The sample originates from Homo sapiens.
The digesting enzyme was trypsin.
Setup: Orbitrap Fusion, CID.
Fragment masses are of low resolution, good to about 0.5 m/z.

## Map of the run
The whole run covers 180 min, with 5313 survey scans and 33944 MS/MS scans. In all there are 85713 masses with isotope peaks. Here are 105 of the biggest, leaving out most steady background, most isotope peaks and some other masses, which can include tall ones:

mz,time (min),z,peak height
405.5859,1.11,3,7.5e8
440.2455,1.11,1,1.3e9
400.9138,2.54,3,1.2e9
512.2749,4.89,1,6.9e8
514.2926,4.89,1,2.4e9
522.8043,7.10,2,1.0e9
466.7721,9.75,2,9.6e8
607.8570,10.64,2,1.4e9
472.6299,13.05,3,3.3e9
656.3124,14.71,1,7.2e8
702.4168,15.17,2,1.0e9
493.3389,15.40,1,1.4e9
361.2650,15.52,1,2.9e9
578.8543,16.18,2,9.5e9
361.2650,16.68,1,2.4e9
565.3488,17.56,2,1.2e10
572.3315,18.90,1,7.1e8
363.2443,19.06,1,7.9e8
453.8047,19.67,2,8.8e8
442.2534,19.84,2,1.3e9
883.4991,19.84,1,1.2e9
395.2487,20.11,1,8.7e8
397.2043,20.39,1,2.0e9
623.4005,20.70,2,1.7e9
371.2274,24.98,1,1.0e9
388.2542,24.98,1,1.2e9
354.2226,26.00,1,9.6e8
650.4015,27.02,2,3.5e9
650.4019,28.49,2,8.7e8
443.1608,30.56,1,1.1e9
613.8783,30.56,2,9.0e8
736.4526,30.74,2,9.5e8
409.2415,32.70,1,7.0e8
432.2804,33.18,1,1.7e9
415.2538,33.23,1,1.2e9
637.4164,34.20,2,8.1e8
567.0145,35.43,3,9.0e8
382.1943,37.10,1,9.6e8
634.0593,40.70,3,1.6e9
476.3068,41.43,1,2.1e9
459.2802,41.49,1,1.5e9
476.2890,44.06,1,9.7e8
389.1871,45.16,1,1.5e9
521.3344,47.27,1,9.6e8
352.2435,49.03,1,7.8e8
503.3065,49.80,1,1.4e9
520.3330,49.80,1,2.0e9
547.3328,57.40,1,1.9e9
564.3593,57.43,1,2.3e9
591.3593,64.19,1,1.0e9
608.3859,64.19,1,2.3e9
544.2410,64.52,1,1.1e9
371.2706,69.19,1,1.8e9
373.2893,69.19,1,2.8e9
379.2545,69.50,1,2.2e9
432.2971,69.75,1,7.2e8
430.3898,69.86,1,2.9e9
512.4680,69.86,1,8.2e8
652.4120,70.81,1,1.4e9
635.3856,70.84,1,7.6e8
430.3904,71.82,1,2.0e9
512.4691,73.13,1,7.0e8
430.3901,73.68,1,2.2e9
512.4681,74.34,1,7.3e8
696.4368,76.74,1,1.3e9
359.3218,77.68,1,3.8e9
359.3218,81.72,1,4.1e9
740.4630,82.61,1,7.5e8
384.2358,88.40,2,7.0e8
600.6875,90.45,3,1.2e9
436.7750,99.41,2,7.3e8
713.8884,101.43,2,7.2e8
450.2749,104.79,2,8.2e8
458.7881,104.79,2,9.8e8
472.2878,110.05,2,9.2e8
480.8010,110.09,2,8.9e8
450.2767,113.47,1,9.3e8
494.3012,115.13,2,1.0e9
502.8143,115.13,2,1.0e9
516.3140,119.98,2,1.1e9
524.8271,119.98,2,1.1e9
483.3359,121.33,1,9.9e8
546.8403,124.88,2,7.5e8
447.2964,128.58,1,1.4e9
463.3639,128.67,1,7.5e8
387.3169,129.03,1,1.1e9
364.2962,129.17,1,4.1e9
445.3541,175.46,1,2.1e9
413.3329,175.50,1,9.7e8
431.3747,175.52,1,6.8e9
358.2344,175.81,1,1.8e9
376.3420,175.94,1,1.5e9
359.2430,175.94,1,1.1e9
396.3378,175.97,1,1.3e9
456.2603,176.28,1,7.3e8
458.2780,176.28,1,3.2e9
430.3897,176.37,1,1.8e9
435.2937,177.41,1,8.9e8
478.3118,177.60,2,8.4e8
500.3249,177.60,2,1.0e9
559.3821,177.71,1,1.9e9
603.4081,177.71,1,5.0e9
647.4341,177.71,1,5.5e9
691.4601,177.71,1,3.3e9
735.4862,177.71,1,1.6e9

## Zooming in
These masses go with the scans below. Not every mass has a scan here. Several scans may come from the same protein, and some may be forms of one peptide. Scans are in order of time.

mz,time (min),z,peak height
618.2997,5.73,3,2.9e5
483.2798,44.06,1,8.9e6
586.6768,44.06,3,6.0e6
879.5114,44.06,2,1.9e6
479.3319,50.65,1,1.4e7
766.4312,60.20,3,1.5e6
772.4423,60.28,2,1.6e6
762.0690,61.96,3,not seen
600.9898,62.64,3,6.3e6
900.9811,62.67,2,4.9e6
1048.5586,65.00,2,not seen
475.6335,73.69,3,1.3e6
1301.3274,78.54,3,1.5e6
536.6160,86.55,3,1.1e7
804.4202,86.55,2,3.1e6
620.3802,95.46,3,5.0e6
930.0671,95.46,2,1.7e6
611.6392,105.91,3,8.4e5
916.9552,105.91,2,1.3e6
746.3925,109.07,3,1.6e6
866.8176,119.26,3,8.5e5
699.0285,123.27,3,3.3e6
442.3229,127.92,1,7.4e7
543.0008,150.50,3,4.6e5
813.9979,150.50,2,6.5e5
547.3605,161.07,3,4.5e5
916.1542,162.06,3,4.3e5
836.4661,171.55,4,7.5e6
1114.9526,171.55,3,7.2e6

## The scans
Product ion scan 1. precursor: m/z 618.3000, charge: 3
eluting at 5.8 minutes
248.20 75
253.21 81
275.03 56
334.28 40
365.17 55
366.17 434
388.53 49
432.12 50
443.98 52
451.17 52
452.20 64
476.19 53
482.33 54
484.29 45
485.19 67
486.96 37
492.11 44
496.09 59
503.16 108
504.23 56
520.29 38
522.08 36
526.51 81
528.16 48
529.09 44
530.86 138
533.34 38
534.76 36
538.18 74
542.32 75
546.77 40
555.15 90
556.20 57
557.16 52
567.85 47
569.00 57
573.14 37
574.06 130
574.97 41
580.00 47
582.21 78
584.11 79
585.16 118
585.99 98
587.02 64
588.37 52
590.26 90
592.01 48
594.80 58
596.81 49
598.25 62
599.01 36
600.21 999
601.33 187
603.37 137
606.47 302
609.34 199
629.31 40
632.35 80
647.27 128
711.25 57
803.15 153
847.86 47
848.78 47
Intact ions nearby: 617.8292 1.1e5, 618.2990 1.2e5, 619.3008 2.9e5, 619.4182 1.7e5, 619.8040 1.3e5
Identified fragments:
503.16 → b3
530.86 → b10-H2O^2+ or y10-H2O^2+
533.34 → y4
590.26 → y5
632.35 → b12^2+
647.27 → y6 or y13^2+
Candidates:
* [TMT6plex]-SEGGGTGESSQGGTSK[Acetyl]R - probable, 90%

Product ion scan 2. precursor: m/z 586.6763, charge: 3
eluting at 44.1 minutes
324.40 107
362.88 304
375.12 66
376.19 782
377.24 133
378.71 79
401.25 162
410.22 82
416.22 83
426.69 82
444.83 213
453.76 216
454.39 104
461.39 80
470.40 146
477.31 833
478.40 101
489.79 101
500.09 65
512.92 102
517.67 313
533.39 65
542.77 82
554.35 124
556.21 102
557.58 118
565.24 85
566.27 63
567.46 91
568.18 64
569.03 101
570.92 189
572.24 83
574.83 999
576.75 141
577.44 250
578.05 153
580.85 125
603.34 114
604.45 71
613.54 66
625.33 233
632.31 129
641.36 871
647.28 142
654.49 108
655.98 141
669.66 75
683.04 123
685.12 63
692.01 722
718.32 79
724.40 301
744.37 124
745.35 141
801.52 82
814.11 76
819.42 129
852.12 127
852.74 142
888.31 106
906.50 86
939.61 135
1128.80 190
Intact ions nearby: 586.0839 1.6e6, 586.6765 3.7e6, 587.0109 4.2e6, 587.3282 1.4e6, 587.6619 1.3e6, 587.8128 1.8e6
Identified fragments:
324.40 → y3^2+
362.88 → b6^2+
376.19 → y1
377.24 → y1 isotope
378.71 → y8^3+
410.22 → y5^2+
426.69 → b7^2+
453.76 → y6^2+
461.39 → b8-H2O^2+
470.40 → b8^2+
477.31 → y2
478.40 → y2 isotope
489.79 → b9-H2O^2+
517.67 → y7^2+
554.35 → b4
556.21 → b10^2+
567.46 → y8^2+
580.85 → parent-H2O^3+
625.33 → b5
632.31 → b11-H2O^2+
641.36 → b11^2+
647.28 → y3
692.01 → b12^2+
724.40 → b6
744.37 → y4-H2O
745.35 → y4-NH3
819.42 → y5
906.50 → y6
939.61 → b8
Candidates:
* [TMT6plex]-GPGLAVQSGDK[Acetyl]TK[TMT6plex] - confident, 99%

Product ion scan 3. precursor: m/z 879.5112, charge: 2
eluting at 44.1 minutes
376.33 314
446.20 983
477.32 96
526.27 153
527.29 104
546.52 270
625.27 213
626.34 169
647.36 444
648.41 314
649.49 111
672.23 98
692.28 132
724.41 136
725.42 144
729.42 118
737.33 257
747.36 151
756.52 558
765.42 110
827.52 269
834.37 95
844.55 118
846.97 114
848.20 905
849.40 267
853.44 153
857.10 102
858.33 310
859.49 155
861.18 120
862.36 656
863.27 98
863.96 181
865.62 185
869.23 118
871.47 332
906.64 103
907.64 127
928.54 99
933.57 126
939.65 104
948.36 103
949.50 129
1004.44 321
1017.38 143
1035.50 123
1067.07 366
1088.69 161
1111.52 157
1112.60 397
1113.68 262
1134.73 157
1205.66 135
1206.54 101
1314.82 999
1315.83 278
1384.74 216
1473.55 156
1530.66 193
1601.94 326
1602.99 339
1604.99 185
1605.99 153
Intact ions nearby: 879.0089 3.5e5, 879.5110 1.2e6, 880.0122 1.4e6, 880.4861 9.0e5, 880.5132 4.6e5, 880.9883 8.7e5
The same neutral mass as scan 2, in a different charge state and at about the same time. The peaks in common include scan 2's b5, b6, b8, y1, y2, y3 and y6.
Identified fragments:
376.33 → y1
477.32 → y2
526.27 → a4
625.27 → b5
647.36 → y3
724.41 → b6
834.37 → b7-H2O
871.47 → parent-NH3^2+
906.64 → y6
939.65 → b8
1111.52 → b10
Candidates:
* [TMT6plex]-GPGLAVQSGDK[Acetyl]TK[TMT6plex] - probable, 90%

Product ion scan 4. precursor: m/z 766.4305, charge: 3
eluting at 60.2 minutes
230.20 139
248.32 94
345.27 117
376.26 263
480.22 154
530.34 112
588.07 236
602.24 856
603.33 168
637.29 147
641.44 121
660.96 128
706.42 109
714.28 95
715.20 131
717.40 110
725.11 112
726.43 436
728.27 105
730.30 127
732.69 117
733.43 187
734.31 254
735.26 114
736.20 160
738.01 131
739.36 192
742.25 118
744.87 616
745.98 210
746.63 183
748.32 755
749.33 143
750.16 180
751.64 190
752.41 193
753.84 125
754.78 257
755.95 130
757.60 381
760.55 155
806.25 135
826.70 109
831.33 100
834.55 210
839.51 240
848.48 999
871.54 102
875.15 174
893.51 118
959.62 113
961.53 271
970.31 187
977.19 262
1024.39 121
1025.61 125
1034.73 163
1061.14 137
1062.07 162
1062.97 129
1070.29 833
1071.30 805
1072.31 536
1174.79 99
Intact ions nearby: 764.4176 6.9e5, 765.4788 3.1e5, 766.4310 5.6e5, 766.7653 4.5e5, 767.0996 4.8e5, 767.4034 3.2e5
Identified fragments:
345.27 → b1
376.26 → y1
588.07 → y6^2+
602.24 → y3
603.33 → y3 isotope
637.29 → y7^2+
660.96 → b10-H2O^2+
746.63 → y9^2+
760.55 → parent-H2O^3+
806.25 → b5
848.48 → b11^2+
875.15 → y11^2+
893.51 → b6
959.62 → y4
961.53 → b13^2+
977.19 → y13^2+
1024.39 → b7
1174.79 → y6
Candidates:
* [TMT6plex]-DGFSK[Acetyl]SMVNTK[TMT6plex]PEK[TMT6plex] - confident, 99%

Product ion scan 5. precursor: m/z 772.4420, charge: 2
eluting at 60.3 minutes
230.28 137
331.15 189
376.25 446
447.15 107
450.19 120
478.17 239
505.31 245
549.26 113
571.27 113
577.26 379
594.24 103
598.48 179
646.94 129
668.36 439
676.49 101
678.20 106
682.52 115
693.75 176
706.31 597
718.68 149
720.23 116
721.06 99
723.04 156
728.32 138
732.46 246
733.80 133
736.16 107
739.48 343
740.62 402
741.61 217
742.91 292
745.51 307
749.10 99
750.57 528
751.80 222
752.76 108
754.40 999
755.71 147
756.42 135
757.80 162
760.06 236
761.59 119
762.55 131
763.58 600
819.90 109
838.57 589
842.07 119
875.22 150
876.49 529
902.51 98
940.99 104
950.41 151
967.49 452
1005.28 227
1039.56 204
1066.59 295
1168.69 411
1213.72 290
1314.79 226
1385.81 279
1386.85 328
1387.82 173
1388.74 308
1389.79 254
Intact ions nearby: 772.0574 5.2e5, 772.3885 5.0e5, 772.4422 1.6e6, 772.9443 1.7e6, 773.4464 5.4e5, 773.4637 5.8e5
Identified fragments:
331.15 → b1
376.25 → y1
450.19 → a2
478.17 → b2
505.31 → y2
549.26 → a3
577.26 → b3
668.36 → y3
706.31 → b4
763.58 → parent-H2O^2+
838.57 → y4
876.49 → b5
967.49 → y5
1039.56 → b6
1066.59 → y6
1168.69 → b7
1213.72 → y7
Candidates:
* [TMT6plex]-TFVEK[Acetyl]YEK[TMT6plex] - confident, 99%

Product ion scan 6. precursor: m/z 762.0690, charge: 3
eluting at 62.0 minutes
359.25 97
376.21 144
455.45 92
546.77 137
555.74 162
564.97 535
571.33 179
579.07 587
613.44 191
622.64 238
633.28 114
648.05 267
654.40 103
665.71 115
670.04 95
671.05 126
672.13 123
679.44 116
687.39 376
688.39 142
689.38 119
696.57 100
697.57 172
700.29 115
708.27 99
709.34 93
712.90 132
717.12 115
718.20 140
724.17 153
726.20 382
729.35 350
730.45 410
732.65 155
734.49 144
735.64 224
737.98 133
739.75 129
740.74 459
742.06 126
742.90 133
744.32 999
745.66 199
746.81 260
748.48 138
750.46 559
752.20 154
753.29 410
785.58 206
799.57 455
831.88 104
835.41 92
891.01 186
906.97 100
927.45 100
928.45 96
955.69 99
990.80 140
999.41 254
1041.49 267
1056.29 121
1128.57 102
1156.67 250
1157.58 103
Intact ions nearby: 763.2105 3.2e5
Identified fragments:
359.25 → y3
564.97 → b9^2+
571.33 → b3
579.07 → y9^2+
613.44 → b10^2+ or y10-H2O^2+
622.64 → y10^2+
679.44 → y11^2+
729.35 → y6
906.97 → b14^2+
927.45 → b7
1041.49 → b8
1128.57 → b9
1156.67 → y9
1157.58 → y9 isotope
Candidates:
* [TMT6plex]-NINPSTANSPK[Acetyl]C[Carbamidomethyl]QELALR - probable, 90%

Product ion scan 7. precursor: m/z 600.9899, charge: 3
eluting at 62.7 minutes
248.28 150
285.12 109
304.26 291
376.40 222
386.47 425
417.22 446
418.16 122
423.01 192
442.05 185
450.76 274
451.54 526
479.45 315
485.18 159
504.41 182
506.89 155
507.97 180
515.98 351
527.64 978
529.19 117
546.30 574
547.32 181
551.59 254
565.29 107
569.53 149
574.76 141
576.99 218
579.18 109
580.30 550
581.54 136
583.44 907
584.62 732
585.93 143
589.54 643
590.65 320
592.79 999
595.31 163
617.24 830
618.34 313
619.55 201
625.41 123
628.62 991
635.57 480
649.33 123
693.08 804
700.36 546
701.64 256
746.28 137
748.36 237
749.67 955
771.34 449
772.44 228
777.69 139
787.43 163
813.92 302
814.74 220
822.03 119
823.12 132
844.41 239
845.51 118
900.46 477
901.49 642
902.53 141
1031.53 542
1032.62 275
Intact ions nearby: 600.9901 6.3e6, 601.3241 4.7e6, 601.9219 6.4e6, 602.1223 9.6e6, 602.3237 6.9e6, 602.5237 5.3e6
Identified fragments:
304.26 → y2
417.22 → y3
418.16 → y3 isotope
423.01 → y7^2+
451.54 → y8^2+
479.45 → b7^2+
506.89 → y9-H2O^2+
507.97 → b8^2+
515.98 → y9^2+
529.19 → y4-NH3
546.30 → y4
547.32 → y4 isotope
551.59 → y10^2+
592.79 → b9^2+
617.24 → y5
618.34 → y5 isotope
628.62 → b10^2+
693.08 → b11^2+
700.36 → b4
749.67 → b12^2+
771.34 → b5
772.44 → b5 isotope
787.43 → y6
813.92 → b13^2+
844.41 → y7
845.51 → y7 isotope
900.46 → b6
901.49 → y8
902.53 → y8 isotope
Candidates:
* [TMT6plex]-ELEVAEGGK[Acetyl]AELER - confident, 99%

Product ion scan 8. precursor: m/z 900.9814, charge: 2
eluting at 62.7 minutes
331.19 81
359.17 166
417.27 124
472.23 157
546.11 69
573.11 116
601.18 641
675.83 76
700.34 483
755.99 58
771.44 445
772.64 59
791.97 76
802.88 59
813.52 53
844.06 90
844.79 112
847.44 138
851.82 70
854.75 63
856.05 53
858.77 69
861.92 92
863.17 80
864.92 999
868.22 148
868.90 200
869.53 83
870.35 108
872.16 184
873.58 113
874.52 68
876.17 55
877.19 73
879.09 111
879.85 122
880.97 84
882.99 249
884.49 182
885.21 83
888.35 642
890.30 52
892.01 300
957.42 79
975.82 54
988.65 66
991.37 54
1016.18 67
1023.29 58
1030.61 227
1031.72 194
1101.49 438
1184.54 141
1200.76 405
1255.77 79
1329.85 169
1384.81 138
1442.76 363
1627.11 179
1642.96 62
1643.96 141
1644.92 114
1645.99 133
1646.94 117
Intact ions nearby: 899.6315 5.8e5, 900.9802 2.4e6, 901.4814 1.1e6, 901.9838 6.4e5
Same neutral mass as scan 7, in a different charge state and at about the same time. Recurring here: that scan's b4, b5, y3 and y4.
Identified fragments:
331.19 → a1
359.17 → b1
417.27 → y3
472.23 → b2
546.11 → y4
601.18 → b3 or y11^2+
700.34 → b4
771.44 → b5
884.49 → y8-NH3
892.01 → parent-H2O^2+
957.42 → b7
1030.61 → y9
1101.49 → y10
1184.54 → b9
1200.76 → y11
1255.77 → b10
1329.85 → y12
1384.81 → b11
1442.76 → y13
Candidates:
* [TMT6plex]-ELEVAEGGK[Acetyl]AELER - confident, 99%

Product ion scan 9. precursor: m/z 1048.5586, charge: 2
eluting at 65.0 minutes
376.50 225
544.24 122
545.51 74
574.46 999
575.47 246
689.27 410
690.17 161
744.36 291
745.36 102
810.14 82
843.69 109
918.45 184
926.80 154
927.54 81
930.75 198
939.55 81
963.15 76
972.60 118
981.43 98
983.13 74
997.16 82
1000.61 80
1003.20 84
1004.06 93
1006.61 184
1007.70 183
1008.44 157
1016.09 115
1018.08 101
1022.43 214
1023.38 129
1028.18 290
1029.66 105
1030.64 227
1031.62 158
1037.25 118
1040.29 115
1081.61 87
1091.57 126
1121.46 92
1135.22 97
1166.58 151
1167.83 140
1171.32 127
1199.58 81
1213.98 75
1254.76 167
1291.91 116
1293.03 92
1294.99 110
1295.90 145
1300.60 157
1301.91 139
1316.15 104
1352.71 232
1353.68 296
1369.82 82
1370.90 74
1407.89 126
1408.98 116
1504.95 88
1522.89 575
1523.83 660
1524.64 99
Identified fragments:
376.50 → y1
574.46 → y3 or b3
689.27 → b4
690.17 → b4 isotope
744.36 → y4
745.36 → y4 isotope
843.69 → y5
1006.61 → y6
1166.58 → y7
1294.99 → y8
1352.71 → b9
1407.89 → y9
1408.98 → y9 isotope
1504.95 → y10-H2O or b10-H2O
1522.89 → y10
1523.83 → y10 isotope
Candidates:
* [TMT6plex]-NTEDLQC[Carbamidomethyl]YVK[Acetyl]PTK[TMT6plex] - confident, 99%

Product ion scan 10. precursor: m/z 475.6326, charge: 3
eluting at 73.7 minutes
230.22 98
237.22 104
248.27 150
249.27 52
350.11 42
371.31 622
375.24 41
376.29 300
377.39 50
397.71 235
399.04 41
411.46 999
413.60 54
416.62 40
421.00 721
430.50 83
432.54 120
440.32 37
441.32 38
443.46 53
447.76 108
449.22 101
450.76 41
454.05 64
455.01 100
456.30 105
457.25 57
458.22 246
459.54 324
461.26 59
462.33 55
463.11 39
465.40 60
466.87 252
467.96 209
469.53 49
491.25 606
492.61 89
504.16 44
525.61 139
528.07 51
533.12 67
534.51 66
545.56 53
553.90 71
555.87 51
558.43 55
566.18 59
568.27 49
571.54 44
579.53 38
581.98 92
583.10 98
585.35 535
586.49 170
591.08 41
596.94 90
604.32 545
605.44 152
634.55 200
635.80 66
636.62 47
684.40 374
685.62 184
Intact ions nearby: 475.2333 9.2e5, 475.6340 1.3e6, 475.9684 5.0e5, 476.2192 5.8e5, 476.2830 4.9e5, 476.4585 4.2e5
Identified fragments:
371.31 → y4^2+
376.29 → y1
377.39 → y1 isotope
411.46 → b5^2+
421.00 → y5^2+
456.30 → b2
491.25 → y2
525.61 → b7^2+
585.35 → b3
586.49 → b3 isotope
604.32 → y3
605.44 → y3 isotope
684.40 → b4
Candidates:
* [TMT6plex]-ILEVHIDK[TMT6plex] - likely, 70%
* anything else - unlikely, 30%

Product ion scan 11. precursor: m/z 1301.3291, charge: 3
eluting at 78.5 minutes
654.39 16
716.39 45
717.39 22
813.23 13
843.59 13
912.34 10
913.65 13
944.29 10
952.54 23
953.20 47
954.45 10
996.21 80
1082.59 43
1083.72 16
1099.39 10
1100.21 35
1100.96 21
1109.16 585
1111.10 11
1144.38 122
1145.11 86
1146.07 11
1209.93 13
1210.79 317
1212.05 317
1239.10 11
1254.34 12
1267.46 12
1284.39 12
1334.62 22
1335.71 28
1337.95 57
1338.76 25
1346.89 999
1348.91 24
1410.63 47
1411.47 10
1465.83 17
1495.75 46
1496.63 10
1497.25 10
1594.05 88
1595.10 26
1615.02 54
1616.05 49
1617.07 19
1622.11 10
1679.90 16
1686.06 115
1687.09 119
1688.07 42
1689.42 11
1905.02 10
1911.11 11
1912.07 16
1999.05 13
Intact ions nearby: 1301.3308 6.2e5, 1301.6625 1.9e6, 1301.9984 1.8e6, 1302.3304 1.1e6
Identified fragments:
716.39 → b5
717.39 → b5 isotope
952.54 → y18^2+
996.21 → y19^2+
1082.59 → b8
1083.72 → b8 isotope
1100.21 → y21-H2O^2+
1109.16 → y21^2+
1144.38 → y22^2+
1210.79 → b9
1334.62 → y12
1346.89 → y26^2+
1410.63 → y27^2+
1495.75 → y28^2+
1594.05 → y30^2+
1615.02 → b13
1616.05 → b13 isotope
1686.06 → b14
1687.09 → b14 isotope
Candidates:
* [TMT6plex]-ISQSAPVK[Acetyl]QPPPLAPQ[Deamidated]SPQGGVMGGSNSNQQQQMR - unlikely, 30%
* [TMT6plex]-ISQSAPVK[Acetyl]QPPPLAPQSPQGGVMGGSN[Deamidated]SNQQQQMR - unlikely, 15%
* [TMT6plex]-ISQSAPVK[Acetyl]QPPPLAPQSPQGGVMGGSNSN[Deamidated]QQQQMR - unlikely, 15%
* [TMT6plex]-ISQSAPVK[Acetyl]QPPPLAPQSPQ[Deamidated]GGVMGGSNSNQQQQMR - unlikely, 10%
* anything else - unlikely, 30%

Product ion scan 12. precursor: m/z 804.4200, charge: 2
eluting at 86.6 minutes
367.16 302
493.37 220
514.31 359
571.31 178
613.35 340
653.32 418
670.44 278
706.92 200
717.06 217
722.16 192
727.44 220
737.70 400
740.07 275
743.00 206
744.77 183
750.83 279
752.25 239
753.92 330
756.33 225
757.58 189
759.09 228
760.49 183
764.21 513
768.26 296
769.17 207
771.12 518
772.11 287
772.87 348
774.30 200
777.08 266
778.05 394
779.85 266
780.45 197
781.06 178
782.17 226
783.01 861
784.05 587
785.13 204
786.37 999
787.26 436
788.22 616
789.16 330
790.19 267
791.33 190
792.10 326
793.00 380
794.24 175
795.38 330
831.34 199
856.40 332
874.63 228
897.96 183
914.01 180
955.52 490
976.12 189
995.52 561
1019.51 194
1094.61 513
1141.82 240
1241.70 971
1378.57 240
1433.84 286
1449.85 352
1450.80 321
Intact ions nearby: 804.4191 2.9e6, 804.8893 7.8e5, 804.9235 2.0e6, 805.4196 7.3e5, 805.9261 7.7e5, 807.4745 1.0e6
Identified fragments:
367.16 → b1
514.31 → b2
571.31 → b7^2+
613.35 → b3
653.32 → y4
670.44 → b4
752.25 → y5
795.38 → parent-H2O^2+
856.40 → b5
955.52 → b6
995.52 → y7
1094.61 → y8
1241.70 → y9
1433.84 → b9
Candidates:
* [TMT6plex]-HFVGWVWYER - confident, 99%

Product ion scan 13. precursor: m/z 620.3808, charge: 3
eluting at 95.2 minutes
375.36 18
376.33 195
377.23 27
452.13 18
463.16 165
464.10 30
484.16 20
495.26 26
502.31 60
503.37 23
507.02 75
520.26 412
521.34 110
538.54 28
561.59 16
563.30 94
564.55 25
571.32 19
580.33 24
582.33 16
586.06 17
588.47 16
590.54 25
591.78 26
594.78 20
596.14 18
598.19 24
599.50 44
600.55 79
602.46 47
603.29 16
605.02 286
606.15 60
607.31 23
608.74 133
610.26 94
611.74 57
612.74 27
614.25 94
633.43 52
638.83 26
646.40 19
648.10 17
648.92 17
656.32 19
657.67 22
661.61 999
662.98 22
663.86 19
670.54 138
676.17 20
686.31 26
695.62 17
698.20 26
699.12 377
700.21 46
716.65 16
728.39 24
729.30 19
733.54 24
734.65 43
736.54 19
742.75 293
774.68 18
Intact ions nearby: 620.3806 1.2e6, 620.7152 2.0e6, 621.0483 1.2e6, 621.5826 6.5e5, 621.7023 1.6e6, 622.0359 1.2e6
Identified fragments:
376.33 → y1
377.23 → y1 isotope
463.16 → y2
464.10 → y2 isotope
520.26 → y3
521.34 → y3 isotope
563.30 → b7^2+
605.02 → b8-H2O^2+
614.25 → b8^2+
633.43 → y4
661.61 → b9-H2O^2+
670.54 → b9^2+
699.12 → b10^2+
742.75 → b11^2+ or y11-NH3^2+
Candidates:
* [TMT6plex]-ELIQK[Acetyl]ELTIGSK[TMT6plex] - probable, 90%

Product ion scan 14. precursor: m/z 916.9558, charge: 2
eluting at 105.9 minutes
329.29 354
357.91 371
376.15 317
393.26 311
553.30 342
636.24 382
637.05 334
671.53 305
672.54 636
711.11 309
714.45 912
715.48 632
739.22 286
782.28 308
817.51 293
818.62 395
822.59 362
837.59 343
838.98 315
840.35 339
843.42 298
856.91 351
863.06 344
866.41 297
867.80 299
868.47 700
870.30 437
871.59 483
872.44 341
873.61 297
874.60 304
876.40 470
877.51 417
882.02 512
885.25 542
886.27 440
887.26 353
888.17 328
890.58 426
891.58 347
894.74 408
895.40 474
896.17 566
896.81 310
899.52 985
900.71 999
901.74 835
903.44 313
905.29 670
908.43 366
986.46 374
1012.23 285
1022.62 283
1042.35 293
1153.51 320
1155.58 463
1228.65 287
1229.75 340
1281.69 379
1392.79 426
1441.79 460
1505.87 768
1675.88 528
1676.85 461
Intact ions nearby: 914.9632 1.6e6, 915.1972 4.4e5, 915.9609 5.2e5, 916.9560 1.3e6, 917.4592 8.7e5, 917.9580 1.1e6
Identified fragments:
329.29 → y3
393.26 → b1
553.30 → b2
739.22 → b3
870.30 → b4
876.40 → y8
1228.65 → b8
Candidates:
* [TMT6plex]-YC[Carbamidomethyl]WMSTGLYIPGR - probable, 90%

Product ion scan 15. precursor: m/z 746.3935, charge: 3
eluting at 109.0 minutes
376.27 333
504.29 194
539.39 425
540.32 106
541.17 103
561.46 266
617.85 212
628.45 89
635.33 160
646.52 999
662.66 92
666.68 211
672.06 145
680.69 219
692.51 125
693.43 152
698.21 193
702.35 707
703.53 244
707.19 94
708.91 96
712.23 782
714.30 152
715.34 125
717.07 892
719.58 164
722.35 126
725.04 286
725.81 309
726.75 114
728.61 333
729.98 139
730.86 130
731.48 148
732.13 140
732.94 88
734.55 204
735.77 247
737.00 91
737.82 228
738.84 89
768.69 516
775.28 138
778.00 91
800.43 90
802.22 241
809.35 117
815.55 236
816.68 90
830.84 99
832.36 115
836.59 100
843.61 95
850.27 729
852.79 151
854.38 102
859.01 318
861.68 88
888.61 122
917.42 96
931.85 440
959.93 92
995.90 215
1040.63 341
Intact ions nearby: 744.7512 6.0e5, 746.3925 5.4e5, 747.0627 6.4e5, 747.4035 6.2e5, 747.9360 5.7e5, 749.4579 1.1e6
Identified fragments:
376.27 → y1
539.39 → y2
540.32 → y2 isotope
561.46 → b7^2+
617.85 → b8^2+
646.52 → b9^2+
702.35 → y3
703.53 → y3 isotope
712.23 → b10^2+
768.69 → b11^2+
815.55 → y4
816.68 → y4 isotope
850.27 → b12^2+
854.38 → y12^2+
931.85 → b13^2+
Candidates:
* [TMT6plex]-HYNAWYGLGMIYYK[TMT6plex] - confident, 99%

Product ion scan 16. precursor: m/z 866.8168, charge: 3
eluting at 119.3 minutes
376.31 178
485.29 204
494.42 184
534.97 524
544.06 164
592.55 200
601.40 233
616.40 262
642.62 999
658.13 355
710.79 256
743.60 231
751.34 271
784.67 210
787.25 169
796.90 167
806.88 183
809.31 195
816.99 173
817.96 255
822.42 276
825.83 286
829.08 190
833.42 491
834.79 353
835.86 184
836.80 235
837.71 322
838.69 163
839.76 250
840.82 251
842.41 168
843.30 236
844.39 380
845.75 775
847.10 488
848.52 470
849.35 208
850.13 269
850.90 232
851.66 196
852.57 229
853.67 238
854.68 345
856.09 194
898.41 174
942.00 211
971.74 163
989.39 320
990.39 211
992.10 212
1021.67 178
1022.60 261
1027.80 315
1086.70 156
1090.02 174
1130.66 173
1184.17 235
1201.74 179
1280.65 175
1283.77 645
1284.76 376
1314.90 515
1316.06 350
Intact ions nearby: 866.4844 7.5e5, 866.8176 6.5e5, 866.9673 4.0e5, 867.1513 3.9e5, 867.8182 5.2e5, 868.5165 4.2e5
Identified fragments:
616.40 → y5
642.62 → y11^2+
658.13 → b10^2+
844.39 → y7
1086.70 → b8
1201.74 → b9
1283.77 → y11
1284.76 → y11 isotope
1314.90 → b10
1316.06 → b10 isotope
Candidates:
* [TMT6plex]-TILSNQTVDIPENVDITLK[Acetyl]GR via the M+1 peak - possible, 50%
* [TMT6plex]-TILSNQTVDIPEN[Deamidated]VDITLK[Acetyl]GR - unlikely, 10%
* anything else - possible, 40%
The extra dalton could be deamidation or an isotope peak.

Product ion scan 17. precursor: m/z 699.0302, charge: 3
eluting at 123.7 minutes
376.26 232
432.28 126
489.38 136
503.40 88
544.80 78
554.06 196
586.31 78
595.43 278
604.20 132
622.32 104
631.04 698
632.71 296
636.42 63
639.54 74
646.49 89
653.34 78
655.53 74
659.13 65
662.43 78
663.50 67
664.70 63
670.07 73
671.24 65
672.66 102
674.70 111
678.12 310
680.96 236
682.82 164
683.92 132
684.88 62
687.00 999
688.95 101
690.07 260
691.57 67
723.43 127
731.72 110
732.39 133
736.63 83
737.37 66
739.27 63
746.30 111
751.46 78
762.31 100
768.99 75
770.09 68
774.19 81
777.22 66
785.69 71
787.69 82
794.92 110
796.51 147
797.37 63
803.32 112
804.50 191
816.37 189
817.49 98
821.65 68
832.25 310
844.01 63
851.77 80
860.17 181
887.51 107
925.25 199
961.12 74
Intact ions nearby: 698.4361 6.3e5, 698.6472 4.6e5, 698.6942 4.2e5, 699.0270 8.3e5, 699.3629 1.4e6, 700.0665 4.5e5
Identified fragments: no assignments
Candidates: none found

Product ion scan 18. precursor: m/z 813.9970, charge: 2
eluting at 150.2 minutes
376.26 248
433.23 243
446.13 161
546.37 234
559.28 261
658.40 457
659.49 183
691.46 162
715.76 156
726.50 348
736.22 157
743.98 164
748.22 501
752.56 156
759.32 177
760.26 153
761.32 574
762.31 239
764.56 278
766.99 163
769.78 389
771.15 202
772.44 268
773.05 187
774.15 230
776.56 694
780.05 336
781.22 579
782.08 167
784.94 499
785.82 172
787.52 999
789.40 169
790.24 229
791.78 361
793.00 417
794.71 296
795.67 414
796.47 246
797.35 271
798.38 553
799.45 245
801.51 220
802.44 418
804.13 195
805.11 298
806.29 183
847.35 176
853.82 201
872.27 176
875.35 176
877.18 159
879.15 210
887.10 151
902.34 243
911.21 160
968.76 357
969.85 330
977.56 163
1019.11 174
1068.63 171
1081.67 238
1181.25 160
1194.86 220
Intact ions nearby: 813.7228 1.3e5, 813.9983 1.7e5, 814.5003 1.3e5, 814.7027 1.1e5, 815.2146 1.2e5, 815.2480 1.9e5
Identified fragments:
376.26 → y1
433.23 → y2
446.13 → b2
546.37 → y3
559.28 → b3
658.40 → b4
659.49 → y4
805.11 → parent-H2O^2+
1068.63 → y7
1081.67 → b7
Candidates:
* [TMT6plex]-ESLVYFLIGK[TMT6plex] - confident, 99%

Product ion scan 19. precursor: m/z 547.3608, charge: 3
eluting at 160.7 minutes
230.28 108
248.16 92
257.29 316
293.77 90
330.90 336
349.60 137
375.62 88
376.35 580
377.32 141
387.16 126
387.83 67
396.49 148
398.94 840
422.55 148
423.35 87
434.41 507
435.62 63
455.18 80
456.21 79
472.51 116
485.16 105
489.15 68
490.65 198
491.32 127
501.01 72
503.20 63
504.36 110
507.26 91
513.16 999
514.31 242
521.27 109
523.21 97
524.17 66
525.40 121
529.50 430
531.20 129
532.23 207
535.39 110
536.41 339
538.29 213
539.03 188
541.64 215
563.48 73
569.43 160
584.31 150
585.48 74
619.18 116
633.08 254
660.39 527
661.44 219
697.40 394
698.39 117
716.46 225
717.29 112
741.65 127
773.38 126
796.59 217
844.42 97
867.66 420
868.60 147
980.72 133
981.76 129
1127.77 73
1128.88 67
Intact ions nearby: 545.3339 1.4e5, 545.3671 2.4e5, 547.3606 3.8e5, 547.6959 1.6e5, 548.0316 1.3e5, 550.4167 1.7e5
Identified fragments:
257.29 → y2^2+
330.90 → y3^2+
349.60 → b5^2+
376.35 → y1
377.32 → y1 isotope
398.94 → b6^2+
434.41 → b7^2+
472.51 → y6^2+
491.32 → b8^2+
513.16 → y2
514.31 → y2 isotope
541.64 → parent-H2O^3+
584.31 → b4
633.08 → b10^2+
660.39 → y3
661.44 → y3 isotope
697.40 → b5
698.39 → b5 isotope
773.38 → y4
796.59 → b6
844.42 → y5
867.66 → b7
868.60 → b7 isotope
980.72 → b8
1127.77 → b9
Candidates:
* [TMT6plex]-AIGLLVAIFHK[TMT6plex] - confident, 99%

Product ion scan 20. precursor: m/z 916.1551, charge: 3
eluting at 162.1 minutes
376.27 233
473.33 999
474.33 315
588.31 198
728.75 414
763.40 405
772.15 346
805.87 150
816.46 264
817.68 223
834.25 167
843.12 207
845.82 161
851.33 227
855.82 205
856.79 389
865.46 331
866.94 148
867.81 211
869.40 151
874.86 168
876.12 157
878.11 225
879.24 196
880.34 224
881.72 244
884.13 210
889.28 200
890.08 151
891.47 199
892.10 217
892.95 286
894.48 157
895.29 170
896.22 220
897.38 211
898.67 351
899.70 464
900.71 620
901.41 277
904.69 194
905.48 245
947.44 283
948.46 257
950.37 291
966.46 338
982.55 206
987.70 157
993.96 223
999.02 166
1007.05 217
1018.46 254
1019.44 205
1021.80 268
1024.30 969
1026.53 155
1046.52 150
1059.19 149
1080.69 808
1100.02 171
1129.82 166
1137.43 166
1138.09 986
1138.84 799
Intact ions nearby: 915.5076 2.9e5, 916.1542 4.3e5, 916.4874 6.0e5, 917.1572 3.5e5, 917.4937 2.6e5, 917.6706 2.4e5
Identified fragments:
376.27 → y1
473.33 → y2
474.33 → y2 isotope
588.31 → y3
728.75 → b11^2+
772.15 → b12^2+
816.46 → y5
865.46 → b13^2+
891.47 → b14-H2O^2+
898.67 → y13^2+
900.71 → b14^2+
947.44 → y6
966.46 → b15^2+
1018.46 → y7
1019.44 → y7 isotope
1046.52 → b8-NH3
1137.43 → b18^2+
Candidates:
* [TMT6plex]-LGQTHLALMNFSWAMDLDPK[TMT6plex] - confident, 99%

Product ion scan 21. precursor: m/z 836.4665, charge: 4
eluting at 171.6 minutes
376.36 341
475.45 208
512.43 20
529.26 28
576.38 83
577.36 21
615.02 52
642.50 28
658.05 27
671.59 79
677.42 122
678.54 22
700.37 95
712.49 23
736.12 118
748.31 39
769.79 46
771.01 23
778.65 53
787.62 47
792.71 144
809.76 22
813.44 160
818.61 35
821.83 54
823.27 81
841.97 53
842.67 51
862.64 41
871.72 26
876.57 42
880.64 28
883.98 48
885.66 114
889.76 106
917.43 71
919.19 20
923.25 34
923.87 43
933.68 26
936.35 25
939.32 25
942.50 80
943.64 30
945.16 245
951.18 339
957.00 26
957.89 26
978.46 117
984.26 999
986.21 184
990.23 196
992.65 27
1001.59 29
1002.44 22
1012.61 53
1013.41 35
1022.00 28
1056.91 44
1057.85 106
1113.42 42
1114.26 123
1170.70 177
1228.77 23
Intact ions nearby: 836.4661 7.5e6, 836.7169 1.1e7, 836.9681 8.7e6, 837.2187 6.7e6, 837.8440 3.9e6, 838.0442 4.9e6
Identified fragments:
376.36 → y1
475.45 → y2
576.38 → y3
577.36 → y3 isotope
677.42 → y4
678.54 → y4 isotope
700.37 → b4
736.12 → b11^2+
787.62 → y13^2+
813.44 → b5
841.97 → b13^2+
880.64 → y15^2+
885.66 → b14^2+
942.50 → b6 or b15^2+
986.21 → b16^2+
1001.59 → y17^2+
1057.85 → y18^2+
Candidates:
* [TMT6plex]-DELILEGNDIELVSNSAALIQQATTVK[TMT6plex] - confident, 99%

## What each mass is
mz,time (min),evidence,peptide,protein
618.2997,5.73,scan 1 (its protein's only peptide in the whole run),[TMT6plex]-SEGGGTGESSQGGTSK[Acetyl]R,TUT1 (rests on one peptide)
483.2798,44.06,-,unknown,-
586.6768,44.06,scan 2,[TMT6plex]-GPGLAVQSGDK[Acetyl]TK[TMT6plex],RBM14
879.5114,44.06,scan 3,[TMT6plex]-GPGLAVQSGDK[Acetyl]TK[TMT6plex],RBM14
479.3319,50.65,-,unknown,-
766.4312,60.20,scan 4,[TMT6plex]-DGFSK[Acetyl]SMVNTK[TMT6plex]PEK[TMT6plex],CDC37
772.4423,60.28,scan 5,[TMT6plex]-TFVEK[Acetyl]YEK[TMT6plex],CDC37
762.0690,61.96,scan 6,[TMT6plex]-NINPSTANSPK[Acetyl]C[Carbamidomethyl]QELALR,YAP1
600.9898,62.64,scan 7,[TMT6plex]-ELEVAEGGK[Acetyl]AELER,CDC37
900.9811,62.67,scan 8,[TMT6plex]-ELEVAEGGK[Acetyl]AELER,CDC37
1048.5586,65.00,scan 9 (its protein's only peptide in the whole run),[TMT6plex]-NTEDLQC[Carbamidomethyl]YVK[Acetyl]PTK[TMT6plex],JADE3 (rests on one peptide)
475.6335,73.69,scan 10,[TMT6plex]-ILEVHIDK[TMT6plex] (uncertain),"DNAJA1, if the peptide is right"
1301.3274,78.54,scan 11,[TMT6plex]-ISQSAPVK[Acetyl]QPPPLAPQ[Deamidated]SPQGGVMGGSNSNQQQQMR (only a guess),"YAP1, if the peptide is right"
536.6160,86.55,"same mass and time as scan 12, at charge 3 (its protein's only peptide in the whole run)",[TMT6plex]-HFVGWVWYER,GUSB (rests on one peptide)
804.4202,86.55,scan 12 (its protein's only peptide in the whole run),[TMT6plex]-HFVGWVWYER,GUSB (rests on one peptide)
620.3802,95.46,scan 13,[TMT6plex]-ELIQK[Acetyl]ELTIGSK[TMT6plex],S100A6
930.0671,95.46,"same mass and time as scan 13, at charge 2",[TMT6plex]-ELIQK[Acetyl]ELTIGSK[TMT6plex],S100A6
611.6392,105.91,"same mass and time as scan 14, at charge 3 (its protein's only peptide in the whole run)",[TMT6plex]-YC[Carbamidomethyl]WMSTGLYIPGR,TCAF1 (rests on one peptide)
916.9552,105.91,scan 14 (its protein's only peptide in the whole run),[TMT6plex]-YC[Carbamidomethyl]WMSTGLYIPGR,TCAF1 (rests on one peptide)
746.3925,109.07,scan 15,[TMT6plex]-HYNAWYGLGMIYYK[TMT6plex],CDC27
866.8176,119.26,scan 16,[TMT6plex]-TILSNQTVDIPENVDITLK[Acetyl]GR via the M+1 peak (only a guess),"RPL9, if the peptide is right"
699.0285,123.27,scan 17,unknown,-
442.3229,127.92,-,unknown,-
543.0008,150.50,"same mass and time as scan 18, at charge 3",[TMT6plex]-ESLVYFLIGK[TMT6plex],CDC27
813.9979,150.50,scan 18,[TMT6plex]-ESLVYFLIGK[TMT6plex],CDC27
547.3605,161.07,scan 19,[TMT6plex]-AIGLLVAIFHK[TMT6plex],S100A6
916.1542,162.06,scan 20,[TMT6plex]-LGQTHLALMNFSWAMDLDPK[TMT6plex],CDC27
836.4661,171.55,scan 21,[TMT6plex]-DELILEGNDIELVSNSAALIQQATTVK[TMT6plex],RPL9
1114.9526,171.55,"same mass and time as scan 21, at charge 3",[TMT6plex]-DELILEGNDIELVSNSAALIQQATTVK[TMT6plex],RPL9

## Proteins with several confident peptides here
- Scans 4, 5, 7 and 8: 3 peptides of Hsp90 co-chaperone Cdc37 (CDC37, Q16543). These scans cover residues 70-83, 122-135 and 150-157 of its 378 residues.
- Scans 13 and 19: 2 peptides of Protein S100-A6 (S100A6, P06703). These scans cover residues 8-18 and 36-47 of its 90 residues.
- Scans 15, 18 and 20: 3 peptides of Cell division cycle protein 27 homolog (CDC27, P30260). These scans cover residues 634-647, 736-745 and 750-769 of its 824 residues.